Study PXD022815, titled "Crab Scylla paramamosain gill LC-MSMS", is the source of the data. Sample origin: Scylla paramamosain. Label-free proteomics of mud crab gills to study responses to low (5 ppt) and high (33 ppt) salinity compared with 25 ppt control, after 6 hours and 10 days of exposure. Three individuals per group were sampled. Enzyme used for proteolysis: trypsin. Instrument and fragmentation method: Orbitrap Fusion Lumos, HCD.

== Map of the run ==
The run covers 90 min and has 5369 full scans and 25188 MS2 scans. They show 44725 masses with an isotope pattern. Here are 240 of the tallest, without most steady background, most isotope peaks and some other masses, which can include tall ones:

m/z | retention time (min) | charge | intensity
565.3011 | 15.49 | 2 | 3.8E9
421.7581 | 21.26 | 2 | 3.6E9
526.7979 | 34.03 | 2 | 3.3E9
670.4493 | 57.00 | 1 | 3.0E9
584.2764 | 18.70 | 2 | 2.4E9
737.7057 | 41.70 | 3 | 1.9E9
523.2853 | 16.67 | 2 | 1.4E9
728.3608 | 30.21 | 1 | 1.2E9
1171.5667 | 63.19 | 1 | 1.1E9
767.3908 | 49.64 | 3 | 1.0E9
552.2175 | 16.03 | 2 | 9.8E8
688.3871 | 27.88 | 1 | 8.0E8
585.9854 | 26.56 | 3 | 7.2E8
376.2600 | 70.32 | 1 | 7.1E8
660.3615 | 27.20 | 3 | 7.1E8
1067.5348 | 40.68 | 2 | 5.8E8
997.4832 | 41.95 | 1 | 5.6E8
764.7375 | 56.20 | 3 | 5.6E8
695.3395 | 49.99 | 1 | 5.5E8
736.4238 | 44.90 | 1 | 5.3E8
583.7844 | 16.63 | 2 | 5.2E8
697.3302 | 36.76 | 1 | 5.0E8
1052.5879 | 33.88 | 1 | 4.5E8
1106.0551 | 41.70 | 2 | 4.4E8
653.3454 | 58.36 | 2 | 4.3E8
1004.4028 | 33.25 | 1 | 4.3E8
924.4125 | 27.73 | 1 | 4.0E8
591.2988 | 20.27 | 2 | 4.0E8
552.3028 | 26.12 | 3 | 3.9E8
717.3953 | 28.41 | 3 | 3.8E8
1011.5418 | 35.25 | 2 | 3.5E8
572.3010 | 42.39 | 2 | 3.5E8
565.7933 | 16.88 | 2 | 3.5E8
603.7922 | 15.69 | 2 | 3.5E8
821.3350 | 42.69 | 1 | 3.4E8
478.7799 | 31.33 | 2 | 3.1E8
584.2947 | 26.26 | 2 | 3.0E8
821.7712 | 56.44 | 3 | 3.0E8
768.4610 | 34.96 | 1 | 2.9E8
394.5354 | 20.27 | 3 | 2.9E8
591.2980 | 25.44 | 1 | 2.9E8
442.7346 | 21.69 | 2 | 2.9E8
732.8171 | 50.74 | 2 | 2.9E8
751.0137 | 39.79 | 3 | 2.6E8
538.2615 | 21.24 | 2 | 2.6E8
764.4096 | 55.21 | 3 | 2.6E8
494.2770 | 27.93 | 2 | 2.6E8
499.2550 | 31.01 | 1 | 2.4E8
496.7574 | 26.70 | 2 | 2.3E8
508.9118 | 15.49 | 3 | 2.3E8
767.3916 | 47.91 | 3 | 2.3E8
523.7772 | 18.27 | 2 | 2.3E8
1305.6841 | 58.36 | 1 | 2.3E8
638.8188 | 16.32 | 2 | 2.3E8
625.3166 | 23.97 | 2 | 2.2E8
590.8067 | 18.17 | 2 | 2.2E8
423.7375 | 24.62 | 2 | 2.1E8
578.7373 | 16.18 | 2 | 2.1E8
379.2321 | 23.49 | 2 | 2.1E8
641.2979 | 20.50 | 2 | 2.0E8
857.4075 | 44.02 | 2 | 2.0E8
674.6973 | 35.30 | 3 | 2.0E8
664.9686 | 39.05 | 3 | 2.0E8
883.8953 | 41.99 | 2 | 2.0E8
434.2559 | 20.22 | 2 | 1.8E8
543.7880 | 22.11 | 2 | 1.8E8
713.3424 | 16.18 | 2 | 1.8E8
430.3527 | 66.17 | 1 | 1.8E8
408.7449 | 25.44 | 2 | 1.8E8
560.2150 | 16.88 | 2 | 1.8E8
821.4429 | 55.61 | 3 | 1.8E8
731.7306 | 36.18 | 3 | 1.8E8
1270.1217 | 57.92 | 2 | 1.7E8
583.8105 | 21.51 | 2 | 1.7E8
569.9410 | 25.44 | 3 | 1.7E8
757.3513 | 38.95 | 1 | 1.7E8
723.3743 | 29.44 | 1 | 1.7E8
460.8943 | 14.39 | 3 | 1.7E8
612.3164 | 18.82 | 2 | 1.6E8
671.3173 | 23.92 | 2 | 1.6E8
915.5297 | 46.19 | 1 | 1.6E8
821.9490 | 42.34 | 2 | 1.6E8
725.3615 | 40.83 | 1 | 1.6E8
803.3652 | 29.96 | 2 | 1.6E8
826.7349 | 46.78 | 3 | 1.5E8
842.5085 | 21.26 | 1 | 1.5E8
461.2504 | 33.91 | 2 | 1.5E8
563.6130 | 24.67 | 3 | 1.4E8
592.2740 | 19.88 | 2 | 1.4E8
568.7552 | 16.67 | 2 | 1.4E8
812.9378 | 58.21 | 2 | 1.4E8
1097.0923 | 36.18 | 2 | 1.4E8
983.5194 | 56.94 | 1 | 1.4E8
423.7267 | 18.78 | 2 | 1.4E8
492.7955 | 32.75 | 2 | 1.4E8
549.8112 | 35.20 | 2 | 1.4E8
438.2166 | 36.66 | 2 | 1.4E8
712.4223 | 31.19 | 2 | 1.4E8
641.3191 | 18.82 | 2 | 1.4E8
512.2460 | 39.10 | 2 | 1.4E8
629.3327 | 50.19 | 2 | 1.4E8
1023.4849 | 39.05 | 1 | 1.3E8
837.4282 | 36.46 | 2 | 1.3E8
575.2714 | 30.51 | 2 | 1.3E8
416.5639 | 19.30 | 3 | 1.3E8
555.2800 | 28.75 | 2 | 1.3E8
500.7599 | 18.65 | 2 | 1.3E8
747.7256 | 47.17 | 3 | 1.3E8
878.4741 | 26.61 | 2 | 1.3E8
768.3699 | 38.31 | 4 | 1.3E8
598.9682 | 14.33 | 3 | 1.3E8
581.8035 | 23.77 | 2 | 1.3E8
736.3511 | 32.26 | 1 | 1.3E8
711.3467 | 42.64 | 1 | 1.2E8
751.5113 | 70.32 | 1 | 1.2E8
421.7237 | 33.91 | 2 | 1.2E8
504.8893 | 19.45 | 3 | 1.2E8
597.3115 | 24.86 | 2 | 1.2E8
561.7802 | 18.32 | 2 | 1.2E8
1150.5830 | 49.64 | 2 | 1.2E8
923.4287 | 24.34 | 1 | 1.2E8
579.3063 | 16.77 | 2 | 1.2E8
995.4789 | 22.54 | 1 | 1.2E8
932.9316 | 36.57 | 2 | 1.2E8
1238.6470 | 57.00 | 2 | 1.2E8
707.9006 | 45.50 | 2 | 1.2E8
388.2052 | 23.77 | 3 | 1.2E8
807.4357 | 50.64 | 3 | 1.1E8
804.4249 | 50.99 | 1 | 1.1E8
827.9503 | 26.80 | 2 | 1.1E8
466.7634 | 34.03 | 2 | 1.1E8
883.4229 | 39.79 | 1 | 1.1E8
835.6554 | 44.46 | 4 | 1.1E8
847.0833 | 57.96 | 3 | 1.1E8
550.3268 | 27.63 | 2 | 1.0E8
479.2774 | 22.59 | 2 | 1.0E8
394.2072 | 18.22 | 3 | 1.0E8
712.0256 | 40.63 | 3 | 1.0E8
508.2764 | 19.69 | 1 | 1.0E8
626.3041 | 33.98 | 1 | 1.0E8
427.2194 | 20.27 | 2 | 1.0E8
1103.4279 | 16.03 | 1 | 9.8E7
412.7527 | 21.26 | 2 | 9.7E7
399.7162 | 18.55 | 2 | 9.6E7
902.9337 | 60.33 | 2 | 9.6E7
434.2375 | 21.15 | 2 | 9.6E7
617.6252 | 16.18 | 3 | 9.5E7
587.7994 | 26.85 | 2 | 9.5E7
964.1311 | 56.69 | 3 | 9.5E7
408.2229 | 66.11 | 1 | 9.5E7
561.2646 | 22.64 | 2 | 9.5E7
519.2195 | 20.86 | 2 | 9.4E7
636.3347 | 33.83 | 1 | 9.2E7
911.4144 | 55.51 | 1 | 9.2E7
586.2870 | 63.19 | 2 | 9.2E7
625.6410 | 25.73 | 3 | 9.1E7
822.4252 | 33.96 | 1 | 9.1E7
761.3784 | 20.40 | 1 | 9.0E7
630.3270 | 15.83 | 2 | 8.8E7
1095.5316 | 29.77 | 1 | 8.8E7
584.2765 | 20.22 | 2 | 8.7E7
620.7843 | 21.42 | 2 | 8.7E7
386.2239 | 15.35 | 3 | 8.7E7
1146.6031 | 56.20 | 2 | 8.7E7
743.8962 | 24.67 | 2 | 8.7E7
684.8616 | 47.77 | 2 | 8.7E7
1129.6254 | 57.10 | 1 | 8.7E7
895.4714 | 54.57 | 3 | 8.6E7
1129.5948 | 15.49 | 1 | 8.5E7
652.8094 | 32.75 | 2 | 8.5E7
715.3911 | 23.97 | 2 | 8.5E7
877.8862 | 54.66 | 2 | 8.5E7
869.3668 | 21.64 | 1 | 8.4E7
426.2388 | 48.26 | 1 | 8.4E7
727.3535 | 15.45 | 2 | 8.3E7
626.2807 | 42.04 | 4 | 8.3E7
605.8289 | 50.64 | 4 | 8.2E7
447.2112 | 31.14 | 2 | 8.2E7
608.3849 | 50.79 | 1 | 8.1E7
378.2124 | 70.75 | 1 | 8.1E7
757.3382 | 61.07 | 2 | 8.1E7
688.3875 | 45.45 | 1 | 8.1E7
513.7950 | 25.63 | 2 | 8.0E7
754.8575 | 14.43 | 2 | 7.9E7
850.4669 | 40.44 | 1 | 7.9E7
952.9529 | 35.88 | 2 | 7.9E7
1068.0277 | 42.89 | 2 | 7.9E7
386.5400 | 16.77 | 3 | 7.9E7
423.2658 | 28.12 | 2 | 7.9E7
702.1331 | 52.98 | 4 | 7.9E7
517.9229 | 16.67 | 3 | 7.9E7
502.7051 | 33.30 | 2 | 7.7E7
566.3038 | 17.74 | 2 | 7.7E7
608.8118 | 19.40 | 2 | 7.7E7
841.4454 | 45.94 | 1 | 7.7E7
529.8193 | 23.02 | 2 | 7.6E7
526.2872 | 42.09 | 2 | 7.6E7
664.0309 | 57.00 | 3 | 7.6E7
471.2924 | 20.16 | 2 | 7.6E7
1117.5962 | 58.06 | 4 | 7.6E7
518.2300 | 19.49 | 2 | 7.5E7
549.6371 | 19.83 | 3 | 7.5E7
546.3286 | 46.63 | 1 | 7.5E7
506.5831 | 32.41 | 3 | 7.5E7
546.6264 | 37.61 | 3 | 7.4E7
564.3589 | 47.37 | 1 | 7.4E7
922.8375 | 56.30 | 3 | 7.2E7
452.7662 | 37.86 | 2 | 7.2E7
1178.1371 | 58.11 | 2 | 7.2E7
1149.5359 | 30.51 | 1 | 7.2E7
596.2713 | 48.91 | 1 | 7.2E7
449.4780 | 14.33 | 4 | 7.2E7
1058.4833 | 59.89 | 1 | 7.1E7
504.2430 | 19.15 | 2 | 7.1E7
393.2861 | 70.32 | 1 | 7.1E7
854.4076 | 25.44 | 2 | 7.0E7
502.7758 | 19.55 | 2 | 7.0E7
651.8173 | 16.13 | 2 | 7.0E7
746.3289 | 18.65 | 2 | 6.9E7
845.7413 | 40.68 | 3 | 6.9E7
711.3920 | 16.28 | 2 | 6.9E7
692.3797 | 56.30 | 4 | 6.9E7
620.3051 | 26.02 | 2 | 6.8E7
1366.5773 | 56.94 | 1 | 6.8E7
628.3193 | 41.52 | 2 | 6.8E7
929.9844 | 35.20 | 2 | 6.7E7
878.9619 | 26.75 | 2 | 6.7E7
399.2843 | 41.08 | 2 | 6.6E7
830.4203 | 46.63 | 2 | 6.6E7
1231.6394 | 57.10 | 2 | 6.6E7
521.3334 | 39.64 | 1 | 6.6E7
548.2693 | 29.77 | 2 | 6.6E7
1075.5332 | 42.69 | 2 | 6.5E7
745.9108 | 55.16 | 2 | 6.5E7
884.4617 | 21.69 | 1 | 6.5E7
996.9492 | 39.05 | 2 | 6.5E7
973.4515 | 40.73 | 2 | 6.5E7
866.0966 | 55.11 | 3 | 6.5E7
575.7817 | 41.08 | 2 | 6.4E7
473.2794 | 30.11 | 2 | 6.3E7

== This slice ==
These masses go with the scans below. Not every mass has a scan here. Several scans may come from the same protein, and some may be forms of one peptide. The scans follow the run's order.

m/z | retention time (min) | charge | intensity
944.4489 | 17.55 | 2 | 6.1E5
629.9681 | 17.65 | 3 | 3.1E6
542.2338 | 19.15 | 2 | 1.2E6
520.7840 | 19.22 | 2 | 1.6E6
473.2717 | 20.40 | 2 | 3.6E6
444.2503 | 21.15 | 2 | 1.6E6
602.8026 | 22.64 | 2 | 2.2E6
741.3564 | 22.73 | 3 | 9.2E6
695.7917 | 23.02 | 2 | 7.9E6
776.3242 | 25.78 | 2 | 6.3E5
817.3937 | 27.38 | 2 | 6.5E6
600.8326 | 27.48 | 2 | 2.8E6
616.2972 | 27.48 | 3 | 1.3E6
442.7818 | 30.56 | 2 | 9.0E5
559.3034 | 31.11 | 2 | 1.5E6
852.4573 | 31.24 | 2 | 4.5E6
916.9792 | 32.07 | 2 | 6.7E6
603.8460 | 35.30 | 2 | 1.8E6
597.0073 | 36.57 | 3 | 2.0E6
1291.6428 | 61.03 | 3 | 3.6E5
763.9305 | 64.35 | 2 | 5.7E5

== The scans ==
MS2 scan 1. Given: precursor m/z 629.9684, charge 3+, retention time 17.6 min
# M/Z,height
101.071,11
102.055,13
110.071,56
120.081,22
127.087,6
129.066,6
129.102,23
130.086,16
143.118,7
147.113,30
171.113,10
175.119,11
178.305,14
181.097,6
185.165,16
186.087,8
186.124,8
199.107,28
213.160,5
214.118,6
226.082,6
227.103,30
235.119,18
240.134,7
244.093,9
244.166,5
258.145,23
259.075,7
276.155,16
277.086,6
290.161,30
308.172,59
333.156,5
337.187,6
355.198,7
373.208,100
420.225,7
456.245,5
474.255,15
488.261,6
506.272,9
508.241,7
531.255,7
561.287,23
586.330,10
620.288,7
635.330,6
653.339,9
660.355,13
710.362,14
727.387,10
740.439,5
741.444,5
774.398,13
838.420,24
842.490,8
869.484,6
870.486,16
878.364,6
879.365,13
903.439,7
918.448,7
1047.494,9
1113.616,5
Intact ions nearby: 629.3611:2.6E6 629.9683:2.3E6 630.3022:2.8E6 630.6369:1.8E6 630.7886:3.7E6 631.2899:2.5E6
Peak labels: 147.113: y1+ +K | 276.155: y2+ +E | 373.208: y3+ +P | 474.255: y4+ +T | 561.287: y5+ +S | 660.355: y6+ +V | 774.398: y7+ +N | 903.439: y8+ +E | 171.113: b2+ +AV | 308.172: b3+ +H | 506.272: b5+ +PT | 653.339: b6+ +F | 710.362: b7+ +G | 838.420: b8+ +Q | 129.102: y1-H2O+ | 130.086: y1-NH3+ | 258.145: y2-H2O+ | 355.198: y3-H2O+ | 456.245: y4-H2O+ | 290.161: b3-H2O+ | 488.261: b5-H2O+ | 635.330: b6-H2O+ | 143.118: a2+ | 181.097: internal PT-H2O | 186.087: internal GQ | 186.124: internal NV-CO | 199.107: internal PT | 214.118: internal NV | 226.082: internal EN-H2O | 227.103: internal PE | 235.119: internal HP | 244.093: internal EN | 259.075: internal M[Oxidation]E-H2O | 277.086: internal M[Oxidation]E | 333.156: internal FGQ | 531.255: internal PTFGQ | 101.071: imm. Q | 102.055: imm. E | 110.071: imm. H | 120.081: imm. F
Call: AVHPTFGQM[Oxidation]ENVSTPEK 0.99
Protein: Heat shock protein family member (D2DSH1)

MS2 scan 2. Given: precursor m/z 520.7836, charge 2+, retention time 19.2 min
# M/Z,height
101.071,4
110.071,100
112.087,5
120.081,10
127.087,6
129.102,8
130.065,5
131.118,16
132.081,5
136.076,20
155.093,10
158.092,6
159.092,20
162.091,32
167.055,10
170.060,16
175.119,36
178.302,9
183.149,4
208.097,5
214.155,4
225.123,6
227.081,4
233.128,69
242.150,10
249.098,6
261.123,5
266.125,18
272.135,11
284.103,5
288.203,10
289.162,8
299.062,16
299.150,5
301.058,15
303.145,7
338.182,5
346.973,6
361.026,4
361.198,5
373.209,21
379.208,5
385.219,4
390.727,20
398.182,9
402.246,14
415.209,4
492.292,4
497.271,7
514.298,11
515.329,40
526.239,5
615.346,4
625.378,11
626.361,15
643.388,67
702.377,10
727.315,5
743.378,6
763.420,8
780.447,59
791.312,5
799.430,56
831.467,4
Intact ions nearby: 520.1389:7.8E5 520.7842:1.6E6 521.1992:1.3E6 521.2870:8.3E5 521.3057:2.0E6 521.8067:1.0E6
Peak labels: 175.119: y1+ +R | 288.203: y2+ +L | 402.246: y3+ +N | 515.329: y4+ +I | 643.388: y5+ +Q | 780.447: y6+ +H | 390.727: y6++ | 261.123: b2+ +LM[Oxidation] | 398.182: b3+ +H | 526.239: b4+ +Q | 158.092: y1-NH3+ | 385.219: y3-NH3+ | 626.361: y5-NH3+ | 763.420: y6-NH3+ | 233.128: a2+ | 214.155: internal QI-CO | 242.150: internal QI | 266.125: internal HQ | 379.208: internal HQI | 101.071: imm. Q | 110.071: imm. H | 112.087: imm. R-NH3
Call: LM[Oxidation]HQINLR 0.90
Protein: Hydroxysteroid dehydrogenase-like protein 2 (O3P69_011562, A0AAW0T875)

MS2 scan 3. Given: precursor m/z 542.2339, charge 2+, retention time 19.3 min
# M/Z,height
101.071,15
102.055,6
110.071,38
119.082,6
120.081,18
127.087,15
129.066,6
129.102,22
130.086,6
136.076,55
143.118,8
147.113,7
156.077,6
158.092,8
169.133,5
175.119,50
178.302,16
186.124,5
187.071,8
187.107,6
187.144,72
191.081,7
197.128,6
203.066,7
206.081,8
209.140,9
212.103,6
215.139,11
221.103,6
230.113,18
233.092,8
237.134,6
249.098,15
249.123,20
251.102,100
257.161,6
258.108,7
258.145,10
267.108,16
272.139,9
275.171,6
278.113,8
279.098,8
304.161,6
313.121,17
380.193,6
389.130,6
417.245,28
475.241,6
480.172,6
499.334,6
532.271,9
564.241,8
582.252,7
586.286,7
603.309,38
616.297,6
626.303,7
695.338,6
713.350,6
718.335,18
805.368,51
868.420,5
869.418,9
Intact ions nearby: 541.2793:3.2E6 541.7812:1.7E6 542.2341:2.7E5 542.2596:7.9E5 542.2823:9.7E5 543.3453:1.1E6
Peak labels: 175.119: y1+ +R | 304.161: y2+ +E | 417.245: y3+ +L | 532.271: y4+ +D | 603.309: y5+ +A | 718.335: y6+ +D | 805.368: y7+ +S | 279.098: b2+ +DY | 158.092: y1-NH3+ | 586.286: y5-NH3+ | 251.102: a2+ | 187.071: internal DA | 203.066: internal SD | 389.130: internal SDAD | 102.055: imm. E | 136.076: imm. Y
Call: DYSDADLER 0.99
Protein: Mesoderm development candidate 2 (O3P69_005212, A0AAW0UB81)

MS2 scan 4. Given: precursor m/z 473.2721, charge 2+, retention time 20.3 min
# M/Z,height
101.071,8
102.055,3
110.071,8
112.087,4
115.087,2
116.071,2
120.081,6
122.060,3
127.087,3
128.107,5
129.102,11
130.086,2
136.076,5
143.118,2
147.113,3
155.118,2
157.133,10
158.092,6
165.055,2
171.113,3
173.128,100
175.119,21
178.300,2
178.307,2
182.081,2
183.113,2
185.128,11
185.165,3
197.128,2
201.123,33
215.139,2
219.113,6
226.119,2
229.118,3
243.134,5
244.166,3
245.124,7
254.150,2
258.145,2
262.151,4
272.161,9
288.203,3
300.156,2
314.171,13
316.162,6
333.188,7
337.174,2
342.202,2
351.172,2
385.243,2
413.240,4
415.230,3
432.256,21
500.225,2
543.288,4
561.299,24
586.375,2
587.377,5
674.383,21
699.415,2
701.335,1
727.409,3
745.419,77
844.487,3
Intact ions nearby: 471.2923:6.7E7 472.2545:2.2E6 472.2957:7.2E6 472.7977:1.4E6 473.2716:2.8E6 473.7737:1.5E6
Peak labels: 175.119: y1+ +R | 262.151: y2+ +S | 333.188: y3+ +A | 432.256: y4+ +V | 561.299: y5+ +E | 674.383: y6+ +L | 745.419: y7+ +A | 844.487: y8+ +V | 201.123: b2+ +TV | 272.161: b3+ +A | 385.243: b4+ +L | 158.092: y1-NH3+ | 245.124: y2-NH3+ | 316.162: y3-NH3+ | 415.230: y4-NH3+ | 543.288: y5-H2O+ | 727.409: y7-H2O+ | 183.113: b2-H2O+ | 254.150: b3-H2O+ | 173.128: a2+ | 244.166: a3+ | 143.118: internal VA-CO | 157.133: internal AL-CO | 171.113: internal VA | 185.128: internal AL | 215.139: internal LE-CO | 229.118: internal EV | 243.134: internal LE | 258.145: internal VAS | 300.156: internal EVA | 314.171: internal ALE | 342.202: internal LEV | 413.240: internal VALE | 102.055: imm. E | 112.087: imm. R-NH3
Call: TVALEVASR 0.99
Protein: Ketoreductase domain-containing protein (O3P69_001147, A0AAW0UNY0)

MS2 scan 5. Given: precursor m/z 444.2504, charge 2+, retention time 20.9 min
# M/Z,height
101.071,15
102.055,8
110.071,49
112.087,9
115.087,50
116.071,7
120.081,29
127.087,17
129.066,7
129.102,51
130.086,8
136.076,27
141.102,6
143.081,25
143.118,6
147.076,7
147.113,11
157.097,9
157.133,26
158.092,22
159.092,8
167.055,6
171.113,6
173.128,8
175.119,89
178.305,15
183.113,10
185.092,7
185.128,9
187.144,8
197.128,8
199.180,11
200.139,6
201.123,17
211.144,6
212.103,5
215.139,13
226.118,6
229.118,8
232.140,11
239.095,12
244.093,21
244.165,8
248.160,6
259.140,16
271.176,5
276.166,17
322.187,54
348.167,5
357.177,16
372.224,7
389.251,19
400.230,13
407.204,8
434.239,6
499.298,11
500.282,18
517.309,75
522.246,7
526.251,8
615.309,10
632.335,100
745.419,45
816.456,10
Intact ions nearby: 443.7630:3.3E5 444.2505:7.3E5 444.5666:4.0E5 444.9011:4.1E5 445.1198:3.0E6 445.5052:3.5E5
Peak labels: 175.119: y1+ +R | 276.166: y2+ +T | 389.251: y3+ +L | 517.309: y4+ +Q | 632.335: y5+ +D | 745.419: y6+ +L | 816.456: y7+ +A | 143.081: b2+ +AA | 158.092: y1-NH3+ | 259.140: y2-NH3+ | 372.224: y3-NH3+ | 499.298: y4-H2O+ | 500.282: y4-NH3+ | 615.309: y5-NH3+ | 115.087: a2+ | 157.133: internal AL-CO | 185.128: internal AL | 187.144: internal LT-CO | 197.128: internal LT-H2O | 201.123: internal LD-CO | 215.139: internal LT | 229.118: internal LD | 244.093: internal DQ | 357.177: internal LDQ | 101.071: imm. Q | 112.087: imm. R-NH3
Call: AALDQLTR 0.99
Protein: Ketoreductase domain-containing protein (O3P69_001147, A0AAW0UNY0)

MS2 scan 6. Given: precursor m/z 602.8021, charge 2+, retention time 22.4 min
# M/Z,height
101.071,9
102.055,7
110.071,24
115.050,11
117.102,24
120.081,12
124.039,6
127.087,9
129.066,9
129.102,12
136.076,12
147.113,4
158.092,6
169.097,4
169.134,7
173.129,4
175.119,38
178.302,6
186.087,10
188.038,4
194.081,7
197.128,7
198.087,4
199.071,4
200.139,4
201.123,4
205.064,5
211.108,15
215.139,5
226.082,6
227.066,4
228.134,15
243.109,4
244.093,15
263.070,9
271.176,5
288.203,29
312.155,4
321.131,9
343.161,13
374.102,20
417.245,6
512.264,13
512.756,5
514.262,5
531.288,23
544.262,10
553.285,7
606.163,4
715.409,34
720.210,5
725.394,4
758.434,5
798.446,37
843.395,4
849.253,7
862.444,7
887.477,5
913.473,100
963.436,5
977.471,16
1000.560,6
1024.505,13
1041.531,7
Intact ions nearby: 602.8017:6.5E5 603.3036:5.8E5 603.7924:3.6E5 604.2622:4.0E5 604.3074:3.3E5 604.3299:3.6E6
Peak labels: 175.119: y1+ +R | 288.203: y2+ +L | 417.245: y3+ +E | 531.288: y4+ +N | 715.409: y6+ +LA | 862.444: y7+ +M[Oxidation] | 977.471: y8+ +D | 228.134: b2+ +VQ | 343.161: b3+ +D | 158.092: y1-NH3+ | 271.176: y2-NH3+ | 514.262: y4-NH3+ | 798.446: y7-CH4SO+ | 913.473: y8-CH4SO+ | 1041.531: y9-CH4SO+ | 544.262: y9-H2O++ | 211.108: b2-NH3+ | 200.139: a2+ | 101.071: imm. Q | 102.055: imm. E
Call: VQDM[Oxidation]LANELR 0.99
Protein: Calcyclin-binding protein (O3P69_002819, A0AAW0UPD2)

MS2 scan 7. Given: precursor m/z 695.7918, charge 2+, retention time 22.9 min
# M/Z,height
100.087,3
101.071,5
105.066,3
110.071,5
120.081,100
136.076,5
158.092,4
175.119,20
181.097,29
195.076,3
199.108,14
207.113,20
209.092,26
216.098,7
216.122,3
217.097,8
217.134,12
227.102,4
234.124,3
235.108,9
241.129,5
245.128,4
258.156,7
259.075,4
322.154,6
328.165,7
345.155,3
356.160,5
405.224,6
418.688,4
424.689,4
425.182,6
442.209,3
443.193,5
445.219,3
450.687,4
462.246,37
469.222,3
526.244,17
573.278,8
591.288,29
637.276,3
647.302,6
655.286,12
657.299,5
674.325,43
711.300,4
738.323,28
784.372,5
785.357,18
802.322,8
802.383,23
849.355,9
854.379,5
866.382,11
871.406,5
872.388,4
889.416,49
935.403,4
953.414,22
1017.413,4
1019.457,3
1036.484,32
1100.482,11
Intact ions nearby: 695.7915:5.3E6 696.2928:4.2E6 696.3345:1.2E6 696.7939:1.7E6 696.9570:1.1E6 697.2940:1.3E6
Peak labels: 175.119: y1+ +R | 322.154: y2+ +M[Oxidation] | 469.222: y3+ +F | 526.244: y4+ +G | 655.286: y5+ +E | 802.322: y6+ +M[Oxidation] | 1017.413: y8+ +SQ | 227.102: b2+ +EP | 158.092: y1-NH3+ | 258.156: y2-CH4SO+ | 405.224: y3-CH4SO+ | 462.246: y4-CH4SO+ | 591.288: y5-CH4SO+ | 637.276: y5-H2O+ | 738.323: y6-CH4SO+ | 866.382: y7-CH4SO+ | 953.414: y8-CH4SO+ | 1100.482: y9-CH4SO+ | 209.092: b2-H2O+ | 356.160: b3-H2O+ | 443.193: b4-H2O+ | 199.108: a2+ | 101.071: imm. Q | 120.081: imm. F
Call: EPFSQM[Oxidation]EGFM[Oxidation]R 0.99
Protein: Heat shock protein family member (D2DSH1)

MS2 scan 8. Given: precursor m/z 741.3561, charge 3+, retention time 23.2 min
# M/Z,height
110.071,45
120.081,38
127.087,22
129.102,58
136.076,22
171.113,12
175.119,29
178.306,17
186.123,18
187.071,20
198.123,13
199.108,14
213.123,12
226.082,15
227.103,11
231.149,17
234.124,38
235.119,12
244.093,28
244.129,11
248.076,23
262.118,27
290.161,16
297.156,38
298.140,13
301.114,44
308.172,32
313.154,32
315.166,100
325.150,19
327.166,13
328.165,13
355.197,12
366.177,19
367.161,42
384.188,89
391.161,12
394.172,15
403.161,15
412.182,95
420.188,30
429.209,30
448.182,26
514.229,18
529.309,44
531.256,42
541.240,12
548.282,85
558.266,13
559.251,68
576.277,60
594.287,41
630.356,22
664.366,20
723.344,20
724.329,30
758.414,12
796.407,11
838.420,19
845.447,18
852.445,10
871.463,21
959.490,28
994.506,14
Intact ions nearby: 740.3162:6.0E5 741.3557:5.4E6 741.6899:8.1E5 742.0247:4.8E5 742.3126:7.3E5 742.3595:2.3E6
Peak labels: -
Call: none found

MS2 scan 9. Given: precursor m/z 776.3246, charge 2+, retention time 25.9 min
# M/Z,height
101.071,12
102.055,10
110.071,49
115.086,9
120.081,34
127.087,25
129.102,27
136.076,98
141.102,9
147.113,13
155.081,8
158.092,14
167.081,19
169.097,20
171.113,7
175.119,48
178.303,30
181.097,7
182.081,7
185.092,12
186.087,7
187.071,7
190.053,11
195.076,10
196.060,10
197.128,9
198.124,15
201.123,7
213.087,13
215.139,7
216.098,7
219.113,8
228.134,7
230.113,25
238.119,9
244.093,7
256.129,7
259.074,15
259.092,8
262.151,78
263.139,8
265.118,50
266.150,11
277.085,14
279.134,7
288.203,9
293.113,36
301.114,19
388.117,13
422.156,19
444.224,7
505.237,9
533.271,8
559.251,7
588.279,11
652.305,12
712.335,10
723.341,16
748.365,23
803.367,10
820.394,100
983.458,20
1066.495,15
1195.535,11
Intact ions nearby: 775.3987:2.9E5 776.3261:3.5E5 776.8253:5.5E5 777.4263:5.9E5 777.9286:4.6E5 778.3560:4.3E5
Peak labels: 175.119: y1+ +R | 262.151: y2+ +S | 505.237: y4+ +QD | 652.305: y5+ +F | 723.341: y6+ +A | 820.394: y7+ +P | 983.458: y8+ +Y | 293.113: b2+ +YE | 422.156: b3+ +E | 158.092: y1-NH3+ | 803.367: y7-NH3+ | 1066.495: y9-CH4SO+ | 1195.535: y10-CH4SO+ | 265.118: a2+ | 141.102: internal PA-CO | 169.097: internal PA | 216.098: internal QD-CO | 219.113: internal AF | 244.093: internal QD | 259.074: internal EM[Oxidation]-H2O | 259.092: internal EE | 277.085: internal EM[Oxidation] | 444.224: internal PAFQ | 559.251: internal PAFQD | 101.071: imm. Q | 102.055: imm. E | 120.081: imm. F | 136.076: imm. Y
Call: YEEM[Oxidation]YPAFQDSR 0.99
Protein: Alpha-soluble NSF attachment protein (O3P69_003038, A0AAW0UN67)

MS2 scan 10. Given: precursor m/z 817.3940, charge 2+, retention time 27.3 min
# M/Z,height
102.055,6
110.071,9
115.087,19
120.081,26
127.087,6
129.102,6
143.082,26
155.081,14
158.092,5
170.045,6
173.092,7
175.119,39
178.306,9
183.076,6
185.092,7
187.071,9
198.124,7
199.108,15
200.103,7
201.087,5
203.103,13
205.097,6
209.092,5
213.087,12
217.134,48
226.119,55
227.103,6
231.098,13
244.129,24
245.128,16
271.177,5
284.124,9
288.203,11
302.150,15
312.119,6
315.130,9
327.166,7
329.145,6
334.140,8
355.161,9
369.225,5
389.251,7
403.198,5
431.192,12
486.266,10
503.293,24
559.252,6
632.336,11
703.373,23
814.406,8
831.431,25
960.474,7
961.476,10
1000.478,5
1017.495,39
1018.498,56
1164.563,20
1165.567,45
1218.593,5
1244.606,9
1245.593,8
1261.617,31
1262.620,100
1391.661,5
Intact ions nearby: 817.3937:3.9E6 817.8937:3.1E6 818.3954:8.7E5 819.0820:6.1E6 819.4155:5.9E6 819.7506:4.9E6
Peak labels: 175.119: y1+ +R | 288.203: y2+ +I | 389.251: y3+ +T | 503.293: y4+ +N | 632.336: y5+ +E | 703.373: y6+ +A | 831.431: y7+ +Q | 960.474: y8+ +E | 1017.495: y9+ +G | 1164.563: y10+ +F | 1261.617: y11+ +P | 143.082: b2+ +AA | 244.129: b3+ +T | 158.092: y1-NH3+ | 271.177: y2-NH3+ | 486.266: y4-NH3+ | 814.406: y7-NH3+ | 1000.478: y9-NH3+ | 226.119: b3-H2O+ | 355.161: b4-H2O+ | 115.087: a2+ | 155.081: internal AT-H2O | 173.092: internal AT | 183.076: internal AE-H2O | 187.071: internal GE | 199.108: internal EP-CO | 200.103: internal QA | 201.087: internal AE | 203.103: internal TE-CO | 205.097: internal FG | 209.092: internal EP-H2O | 213.087: internal TE-H2O | 217.134: internal PF-CO | 227.103: internal EP | 231.098: internal TE | 245.128: internal PF | 302.150: internal PFG | 315.130: internal GEQ | 329.145: internal EQA | 334.140: internal FGE | 431.192: internal EPFG | 559.252: internal PFGEQ | 102.055: imm. E | 120.081: imm. F
Call: AATEPFGEQAENTIR 0.99
Protein: carbonyl reductase (NADPH) (O3P69_012113, A0AAW0TEV2)

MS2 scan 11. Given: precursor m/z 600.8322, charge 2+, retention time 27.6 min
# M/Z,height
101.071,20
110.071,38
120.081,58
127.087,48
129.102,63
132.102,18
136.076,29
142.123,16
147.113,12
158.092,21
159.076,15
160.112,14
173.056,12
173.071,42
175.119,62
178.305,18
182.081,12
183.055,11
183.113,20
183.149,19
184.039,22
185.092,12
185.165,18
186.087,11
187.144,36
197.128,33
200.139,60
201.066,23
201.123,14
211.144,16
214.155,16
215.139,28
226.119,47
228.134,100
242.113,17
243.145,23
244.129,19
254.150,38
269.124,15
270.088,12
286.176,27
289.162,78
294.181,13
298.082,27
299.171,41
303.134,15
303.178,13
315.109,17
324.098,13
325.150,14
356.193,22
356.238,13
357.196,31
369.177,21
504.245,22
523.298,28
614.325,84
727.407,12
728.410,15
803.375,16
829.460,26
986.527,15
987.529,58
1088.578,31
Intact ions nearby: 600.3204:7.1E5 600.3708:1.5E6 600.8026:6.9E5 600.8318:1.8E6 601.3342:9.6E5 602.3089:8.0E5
Peak labels: 175.119: y1+ +R | 289.162: y3+ +GG | 614.325: y6+ +PID | 727.407: y7+ +L | 986.527: y10+ +GTT | 215.139: b2+ +IT | 158.092: y1-NH3+ | 197.128: b2-H2O+ | 254.150: b3-H2O+ | 187.144: a2+
Call: ITGTTLPIDGGR 0.85
Protein: Ketoreductase domain-containing protein (O3P69_001147, A0AAW0UNY0)

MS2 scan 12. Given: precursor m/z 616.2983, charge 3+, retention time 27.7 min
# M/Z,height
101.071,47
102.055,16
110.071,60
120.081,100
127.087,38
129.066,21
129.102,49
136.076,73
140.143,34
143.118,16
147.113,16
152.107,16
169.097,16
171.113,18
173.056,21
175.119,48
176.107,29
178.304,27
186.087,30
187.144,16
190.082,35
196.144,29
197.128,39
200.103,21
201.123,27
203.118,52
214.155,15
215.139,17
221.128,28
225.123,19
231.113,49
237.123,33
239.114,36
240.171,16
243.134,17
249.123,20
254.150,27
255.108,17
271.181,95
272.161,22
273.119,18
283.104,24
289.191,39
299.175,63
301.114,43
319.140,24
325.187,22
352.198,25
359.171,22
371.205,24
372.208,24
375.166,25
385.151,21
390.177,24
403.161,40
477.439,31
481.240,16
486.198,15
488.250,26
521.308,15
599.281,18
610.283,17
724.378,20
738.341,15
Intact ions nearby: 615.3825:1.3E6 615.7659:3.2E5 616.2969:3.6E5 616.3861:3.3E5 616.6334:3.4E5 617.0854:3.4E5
Peak labels: 147.113: y1+ +K | 239.114: b2+ +TH | 352.198: b3+ +L | 481.240: b4+ +E | 610.283: b5+ +E | 738.341: b6+ +Q | 129.102: y1-H2O+ | 101.071: imm. Q | 102.055: imm. E | 110.071: imm. H | 120.081: imm. F
Call: THLEEQNVDAFTDTVK 0.75
Protein: Alpha-soluble NSF attachment protein (O3P69_003038, A0AAW0UN67), if the peptide is right

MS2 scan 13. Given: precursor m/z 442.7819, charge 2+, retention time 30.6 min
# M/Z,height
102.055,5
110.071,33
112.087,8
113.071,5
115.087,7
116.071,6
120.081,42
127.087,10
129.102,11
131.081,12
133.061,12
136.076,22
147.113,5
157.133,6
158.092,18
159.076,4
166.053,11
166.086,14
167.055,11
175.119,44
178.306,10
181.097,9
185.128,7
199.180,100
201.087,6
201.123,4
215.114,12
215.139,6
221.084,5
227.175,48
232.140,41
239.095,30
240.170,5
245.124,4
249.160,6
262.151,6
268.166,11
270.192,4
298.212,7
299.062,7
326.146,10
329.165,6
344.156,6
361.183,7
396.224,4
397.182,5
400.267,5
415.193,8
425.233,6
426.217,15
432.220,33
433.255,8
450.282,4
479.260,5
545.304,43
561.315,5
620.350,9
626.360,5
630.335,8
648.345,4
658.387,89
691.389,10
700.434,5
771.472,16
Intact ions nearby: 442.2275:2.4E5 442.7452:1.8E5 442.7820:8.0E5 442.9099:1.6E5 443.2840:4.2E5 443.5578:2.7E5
Peak labels: 175.119: y1+ +R | 232.140: y2+ +G | 361.183: y3+ +E | 432.220: y4+ +A | 545.304: y5+ +L | 658.387: y6+ +L | 771.472: y7+ +L | 227.175: b2+ +LL | 158.092: y1-NH3+ | 215.114: y2-NH3+ | 344.156: y3-NH3+ | 415.193: y4-NH3+ | 199.180: a2+ | 157.133: internal LA-CO | 185.128: internal LA | 201.087: internal AE | 298.212: internal LLA | 102.055: imm. E | 112.087: imm. R-NH3
Call: LLLLAEGR 0.50 or IILLAEGR 0.50
I/L variants: identical fragment masses.
Protein: ABC transporter domain-containing protein (O3P69_006917, A0AAW0U3N8)

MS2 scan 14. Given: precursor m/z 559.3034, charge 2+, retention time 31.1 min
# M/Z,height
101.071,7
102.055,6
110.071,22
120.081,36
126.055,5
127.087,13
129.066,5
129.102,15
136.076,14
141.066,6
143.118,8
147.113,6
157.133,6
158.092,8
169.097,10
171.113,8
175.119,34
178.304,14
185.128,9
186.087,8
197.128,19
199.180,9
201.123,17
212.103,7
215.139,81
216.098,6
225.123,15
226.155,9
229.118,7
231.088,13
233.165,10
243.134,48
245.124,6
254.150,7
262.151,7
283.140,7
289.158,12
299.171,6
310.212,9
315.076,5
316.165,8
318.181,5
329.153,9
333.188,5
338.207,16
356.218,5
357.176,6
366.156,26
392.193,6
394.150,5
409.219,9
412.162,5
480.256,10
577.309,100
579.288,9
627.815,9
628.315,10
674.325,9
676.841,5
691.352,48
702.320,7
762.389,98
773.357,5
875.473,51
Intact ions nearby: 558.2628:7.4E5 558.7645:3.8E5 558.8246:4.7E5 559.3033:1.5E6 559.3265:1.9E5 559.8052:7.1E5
Peak labels: 175.119: y1+ +R | 262.151: y2+ +S | 409.219: y3+ +F | 480.256: y4+ +A | 577.309: y5+ +P | 289.158: y5++ | 691.352: y6+ +N | 762.389: y7+ +A | 875.473: y8+ +I | 243.134: b2+ +EL | 356.218: b3+ +I | 158.092: y1-NH3+ | 245.124: y2-NH3+ | 392.193: y3-NH3+ | 674.325: y6-NH3+ | 225.123: b2-H2O+ | 338.207: b3-H2O+ | 102.055: a1+ | 215.139: a2+ | 157.133: internal IA-CO | 169.097: internal PA | 185.128: internal IA | 186.087: internal AN | 212.103: internal NP | 283.140: internal ANP | 299.171: internal IAN | 316.165: internal PAF | 120.081: imm. F
Call: ELIANPAFSR 0.99
Protein: Protein HTATIP2 (O3P69_000517, A0AAW0UWS9)

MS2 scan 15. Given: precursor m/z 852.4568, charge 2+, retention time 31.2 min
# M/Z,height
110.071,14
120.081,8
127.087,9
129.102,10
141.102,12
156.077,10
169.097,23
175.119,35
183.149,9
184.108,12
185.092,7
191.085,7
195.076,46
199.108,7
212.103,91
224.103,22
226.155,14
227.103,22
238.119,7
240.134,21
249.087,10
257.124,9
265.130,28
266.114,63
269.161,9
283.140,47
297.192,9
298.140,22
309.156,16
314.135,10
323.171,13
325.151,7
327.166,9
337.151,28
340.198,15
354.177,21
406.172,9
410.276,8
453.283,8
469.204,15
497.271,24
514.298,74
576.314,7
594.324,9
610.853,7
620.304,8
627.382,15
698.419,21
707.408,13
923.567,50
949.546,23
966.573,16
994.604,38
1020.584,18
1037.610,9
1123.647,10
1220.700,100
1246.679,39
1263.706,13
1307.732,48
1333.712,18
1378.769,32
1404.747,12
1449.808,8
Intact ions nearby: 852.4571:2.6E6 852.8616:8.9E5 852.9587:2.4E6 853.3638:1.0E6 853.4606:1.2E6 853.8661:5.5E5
Peak labels: -
Call: no confident match

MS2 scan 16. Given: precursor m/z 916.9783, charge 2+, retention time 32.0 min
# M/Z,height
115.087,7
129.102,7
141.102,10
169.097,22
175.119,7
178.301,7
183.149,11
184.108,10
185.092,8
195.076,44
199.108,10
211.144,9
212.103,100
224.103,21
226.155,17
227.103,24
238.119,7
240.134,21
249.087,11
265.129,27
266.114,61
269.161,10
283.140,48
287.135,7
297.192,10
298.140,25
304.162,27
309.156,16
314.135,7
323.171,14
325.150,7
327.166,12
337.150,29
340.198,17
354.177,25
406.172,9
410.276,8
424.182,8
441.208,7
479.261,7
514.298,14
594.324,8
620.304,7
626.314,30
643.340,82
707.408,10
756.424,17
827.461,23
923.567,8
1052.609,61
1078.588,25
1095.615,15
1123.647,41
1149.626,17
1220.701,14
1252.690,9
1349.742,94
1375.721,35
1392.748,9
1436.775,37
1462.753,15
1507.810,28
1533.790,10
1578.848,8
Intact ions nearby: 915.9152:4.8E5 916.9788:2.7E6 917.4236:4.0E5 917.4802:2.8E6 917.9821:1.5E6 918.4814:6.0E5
Peak labels: -
Call: unassigned

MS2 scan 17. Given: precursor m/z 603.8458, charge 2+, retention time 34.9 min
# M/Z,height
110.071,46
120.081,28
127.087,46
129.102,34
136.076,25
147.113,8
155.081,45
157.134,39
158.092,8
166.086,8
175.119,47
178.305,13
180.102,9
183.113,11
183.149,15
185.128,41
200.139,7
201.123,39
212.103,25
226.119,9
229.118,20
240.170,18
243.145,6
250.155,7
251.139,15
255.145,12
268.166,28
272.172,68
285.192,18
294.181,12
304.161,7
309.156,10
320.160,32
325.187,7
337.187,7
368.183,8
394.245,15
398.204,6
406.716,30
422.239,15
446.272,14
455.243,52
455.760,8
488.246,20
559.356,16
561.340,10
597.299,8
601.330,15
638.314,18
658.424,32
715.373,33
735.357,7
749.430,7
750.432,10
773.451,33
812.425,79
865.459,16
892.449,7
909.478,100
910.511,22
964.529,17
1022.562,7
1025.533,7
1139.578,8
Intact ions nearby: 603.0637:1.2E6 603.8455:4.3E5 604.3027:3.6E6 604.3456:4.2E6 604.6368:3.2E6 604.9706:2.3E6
Peak labels: 175.119: y1+ +R | 272.172: y2+ +P | 488.246: y4+ +SE | 601.330: y5+ +I | 715.373: y6+ +N | 812.425: y7+ +P | 406.716: y7++ | 909.478: y8+ +P | 455.243: y8++ | 1022.562: y9+ +L | 185.128: b2+ +AL | 158.092: y1-NH3+ | 255.145: y2-NH3+ | 398.204: y7-NH3++ | 892.449: y8-NH3+ | 157.134: a2+ | 183.113: internal IS-H2O | 201.123: internal IS | 212.103: internal PN | 309.156: internal PPN | 325.187: internal PNI | 422.239: internal LPPN | 638.314: internal PPNISE
Call: ALLPPNISEPR 0.99
Protein: carbonyl reductase (NADPH) (O3P69_012113, A0AAW0TEV2)

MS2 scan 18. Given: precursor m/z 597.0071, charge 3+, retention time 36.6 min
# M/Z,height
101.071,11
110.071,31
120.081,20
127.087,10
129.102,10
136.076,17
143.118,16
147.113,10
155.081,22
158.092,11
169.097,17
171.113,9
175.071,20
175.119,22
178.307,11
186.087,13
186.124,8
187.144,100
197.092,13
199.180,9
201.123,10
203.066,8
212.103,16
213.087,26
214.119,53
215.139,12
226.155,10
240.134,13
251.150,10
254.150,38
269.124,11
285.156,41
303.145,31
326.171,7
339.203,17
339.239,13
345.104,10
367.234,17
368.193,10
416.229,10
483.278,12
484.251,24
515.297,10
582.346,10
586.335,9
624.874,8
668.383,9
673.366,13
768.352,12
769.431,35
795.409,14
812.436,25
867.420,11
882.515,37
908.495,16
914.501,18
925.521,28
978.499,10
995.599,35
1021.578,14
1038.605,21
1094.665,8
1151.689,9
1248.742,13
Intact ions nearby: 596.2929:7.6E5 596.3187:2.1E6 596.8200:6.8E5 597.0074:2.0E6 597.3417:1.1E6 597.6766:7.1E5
Peak labels: -
Call: unknown

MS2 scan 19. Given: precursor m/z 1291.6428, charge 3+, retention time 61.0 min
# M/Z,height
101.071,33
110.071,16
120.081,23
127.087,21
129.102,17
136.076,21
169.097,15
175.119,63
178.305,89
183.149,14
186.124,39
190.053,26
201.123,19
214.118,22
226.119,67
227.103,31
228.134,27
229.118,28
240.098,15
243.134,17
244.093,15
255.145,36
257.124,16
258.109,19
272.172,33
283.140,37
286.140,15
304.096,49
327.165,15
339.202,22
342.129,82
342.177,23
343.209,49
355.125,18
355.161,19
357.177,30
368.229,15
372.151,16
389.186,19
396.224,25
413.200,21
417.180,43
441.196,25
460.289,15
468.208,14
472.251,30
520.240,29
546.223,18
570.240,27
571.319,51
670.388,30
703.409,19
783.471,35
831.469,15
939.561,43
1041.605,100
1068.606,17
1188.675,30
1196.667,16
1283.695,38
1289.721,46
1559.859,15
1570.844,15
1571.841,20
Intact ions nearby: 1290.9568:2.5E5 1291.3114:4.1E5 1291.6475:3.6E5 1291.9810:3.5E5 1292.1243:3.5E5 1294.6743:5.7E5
Peak labels: 175.119: y1+ +R | 272.172: y2+ +P | 343.209: y3+ +A | 472.251: y4+ +E | 571.319: y5+ +V | 670.388: y6+ +V | 783.471: y7+ +L | 939.561: y9+ +GV | 1068.606: y10+ +E | 1196.667: y11+ +Q | 1283.695: y12+ +S | 1570.844: y15+ +SSL | 255.145: y2-NH3+ | 240.098: internal AEG-H2O | 258.109: internal AEG | 286.140: internal EGV | 342.129: internal PED | 441.196: internal PEDV | 570.240: internal PEDVE | 101.071: imm. Q | 1571.841: y15+ iso1
Call: SSQQM[Oxidation]SVELLLPEDVEAEGLESSLSQEGVLVVEAPR with an M+2 precursor 0.85
Protein: Heat shock protein family member (D2DSH1)

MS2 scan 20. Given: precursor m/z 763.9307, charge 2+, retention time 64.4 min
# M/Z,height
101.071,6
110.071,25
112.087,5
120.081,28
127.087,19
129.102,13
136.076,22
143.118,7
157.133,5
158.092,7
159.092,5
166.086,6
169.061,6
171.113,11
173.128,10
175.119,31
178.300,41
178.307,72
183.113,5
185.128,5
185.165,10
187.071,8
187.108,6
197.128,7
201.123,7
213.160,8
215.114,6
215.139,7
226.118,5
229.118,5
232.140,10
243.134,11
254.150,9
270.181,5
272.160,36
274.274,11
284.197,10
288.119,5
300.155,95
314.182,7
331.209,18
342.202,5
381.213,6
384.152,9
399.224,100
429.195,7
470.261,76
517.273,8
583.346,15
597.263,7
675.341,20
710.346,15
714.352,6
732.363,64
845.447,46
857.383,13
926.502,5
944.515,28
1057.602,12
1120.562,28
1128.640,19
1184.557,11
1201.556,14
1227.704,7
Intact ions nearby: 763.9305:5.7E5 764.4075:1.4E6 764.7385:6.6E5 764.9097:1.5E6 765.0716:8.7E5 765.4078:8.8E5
Peak labels: 175.119: y1+ +R | 232.140: y2+ +G | 331.209: y3+ +V | 517.273: y5+ +GE | 675.341: y7+ +GT | 732.363: y8+ +G | 845.447: y9+ +L | 944.515: y10+ +V | 1057.602: y11+ +L | 1128.640: y12+ +A | 1227.704: y13+ +V | 187.071: b2+ +[Acetyl]-SG | 300.155: b3+ +I | 399.224: b4+ +V | 470.261: b5+ +A | 583.346: b6+ +L | 158.092: y1-NH3+ | 215.114: y2-NH3+ | 314.182: y3-NH3+ | 714.352: y8-H2O+ | 926.502: y10-H2O+ | 169.061: b2-H2O+ | 381.213: b4-H2O+ | 272.160: a3+ | 143.118: internal GI-CO | 157.133: internal AL-CO | 171.113: internal GI | 185.128: internal AL | 185.165: internal IV-CO | 201.123: internal EV-CO | 213.160: internal IV | 229.118: internal EV | 270.181: internal GIV | 284.197: internal IVA | 288.119: internal TGE | 112.087: imm. R-NH3
Call: [Acetyl]-SGIVALVLGGTGEVGR 0.99
Protein: Protein HTATIP2 (O3P69_000517, A0AAW0UWS9)

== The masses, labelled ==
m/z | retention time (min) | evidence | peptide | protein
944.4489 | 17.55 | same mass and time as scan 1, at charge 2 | AVHPTFGQM[Oxidation]ENVSTPEK | Heat shock protein family member (D2DSH1)
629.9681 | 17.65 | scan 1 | AVHPTFGQM[Oxidation]ENVSTPEK | Heat shock protein family member (D2DSH1)
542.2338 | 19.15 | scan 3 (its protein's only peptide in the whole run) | DYSDADLER | Mesoderm development candidate 2 (A0AAW0UB81) (rests on one peptide)
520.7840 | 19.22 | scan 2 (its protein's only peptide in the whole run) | LM[Oxidation]HQINLR | Hydroxysteroid dehydrogenase-like protein 2 (A0AAW0T875) (rests on one peptide)
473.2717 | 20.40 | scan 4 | TVALEVASR | Ketoreductase domain-containing protein (A0AAW0UNY0)
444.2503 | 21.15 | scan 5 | AALDQLTR | Ketoreductase domain-containing protein (A0AAW0UNY0)
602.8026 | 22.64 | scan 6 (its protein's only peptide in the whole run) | VQDM[Oxidation]LANELR | Calcyclin-binding protein (A0AAW0UPD2) (rests on one peptide)
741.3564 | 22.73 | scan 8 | unlabelled | -
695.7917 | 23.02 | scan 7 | EPFSQM[Oxidation]EGFM[Oxidation]R | Heat shock protein family member (D2DSH1)
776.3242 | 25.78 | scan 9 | YEEM[Oxidation]YPAFQDSR | Alpha-soluble NSF attachment protein (A0AAW0UN67)
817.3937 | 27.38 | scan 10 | AATEPFGEQAENTIR | carbonyl reductase (NADPH) (A0AAW0TEV2)
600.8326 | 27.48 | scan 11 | ITGTTLPIDGGR | Ketoreductase domain-containing protein (A0AAW0UNY0)
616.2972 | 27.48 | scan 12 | THLEEQNVDAFTDTVK (uncertain) | Alpha-soluble NSF attachment protein (A0AAW0UN67), if the peptide is right
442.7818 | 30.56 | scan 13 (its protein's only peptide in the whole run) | LLLLAEGR (I or L uncertain) | ABC transporter domain-containing protein (A0AAW0U3N8) (rests on one peptide)
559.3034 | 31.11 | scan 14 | ELIANPAFSR | Protein HTATIP2 (A0AAW0UWS9)
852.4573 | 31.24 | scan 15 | unlabelled | -
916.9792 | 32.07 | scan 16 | unlabelled | -
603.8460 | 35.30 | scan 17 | ALLPPNISEPR | carbonyl reductase (NADPH) (A0AAW0TEV2)
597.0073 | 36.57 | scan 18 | unlabelled | -
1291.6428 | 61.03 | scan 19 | SSQQM[Oxidation]SVELLLPEDVEAEGLESSLSQEGVLVVEAPR with an M+2 precursor | Heat shock protein family member (D2DSH1)
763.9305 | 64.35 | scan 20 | [Acetyl]-SGIVALVLGGTGEVGR | Protein HTATIP2 (A0AAW0UWS9)

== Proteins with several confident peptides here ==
- Scans 1, 7 and 19: 3 peptides of Heat shock protein family member (D2DSH1). These scans cover residues 48-58, 93-109 and 148-183 of its 200 residues.
- Scans 4, 5 and 11: 3 peptides of Ketoreductase domain-containing protein (O3P69_001147, A0AAW0UNY0). These scans cover residues 167-183 and 247-258 of its 264 residues.
- Scans 10 and 17: 2 peptides of carbonyl reductase (NADPH) (O3P69_012113, A0AAW0TEV2). These scans cover residues 97-111 and 257-267 of its 288 residues.
- Scans 14 and 20: 2 peptides of Protein HTATIP2 (O3P69_000517, A0AAW0UWS9). These scans cover residues 2-17 and 22-31 of its 222 residues.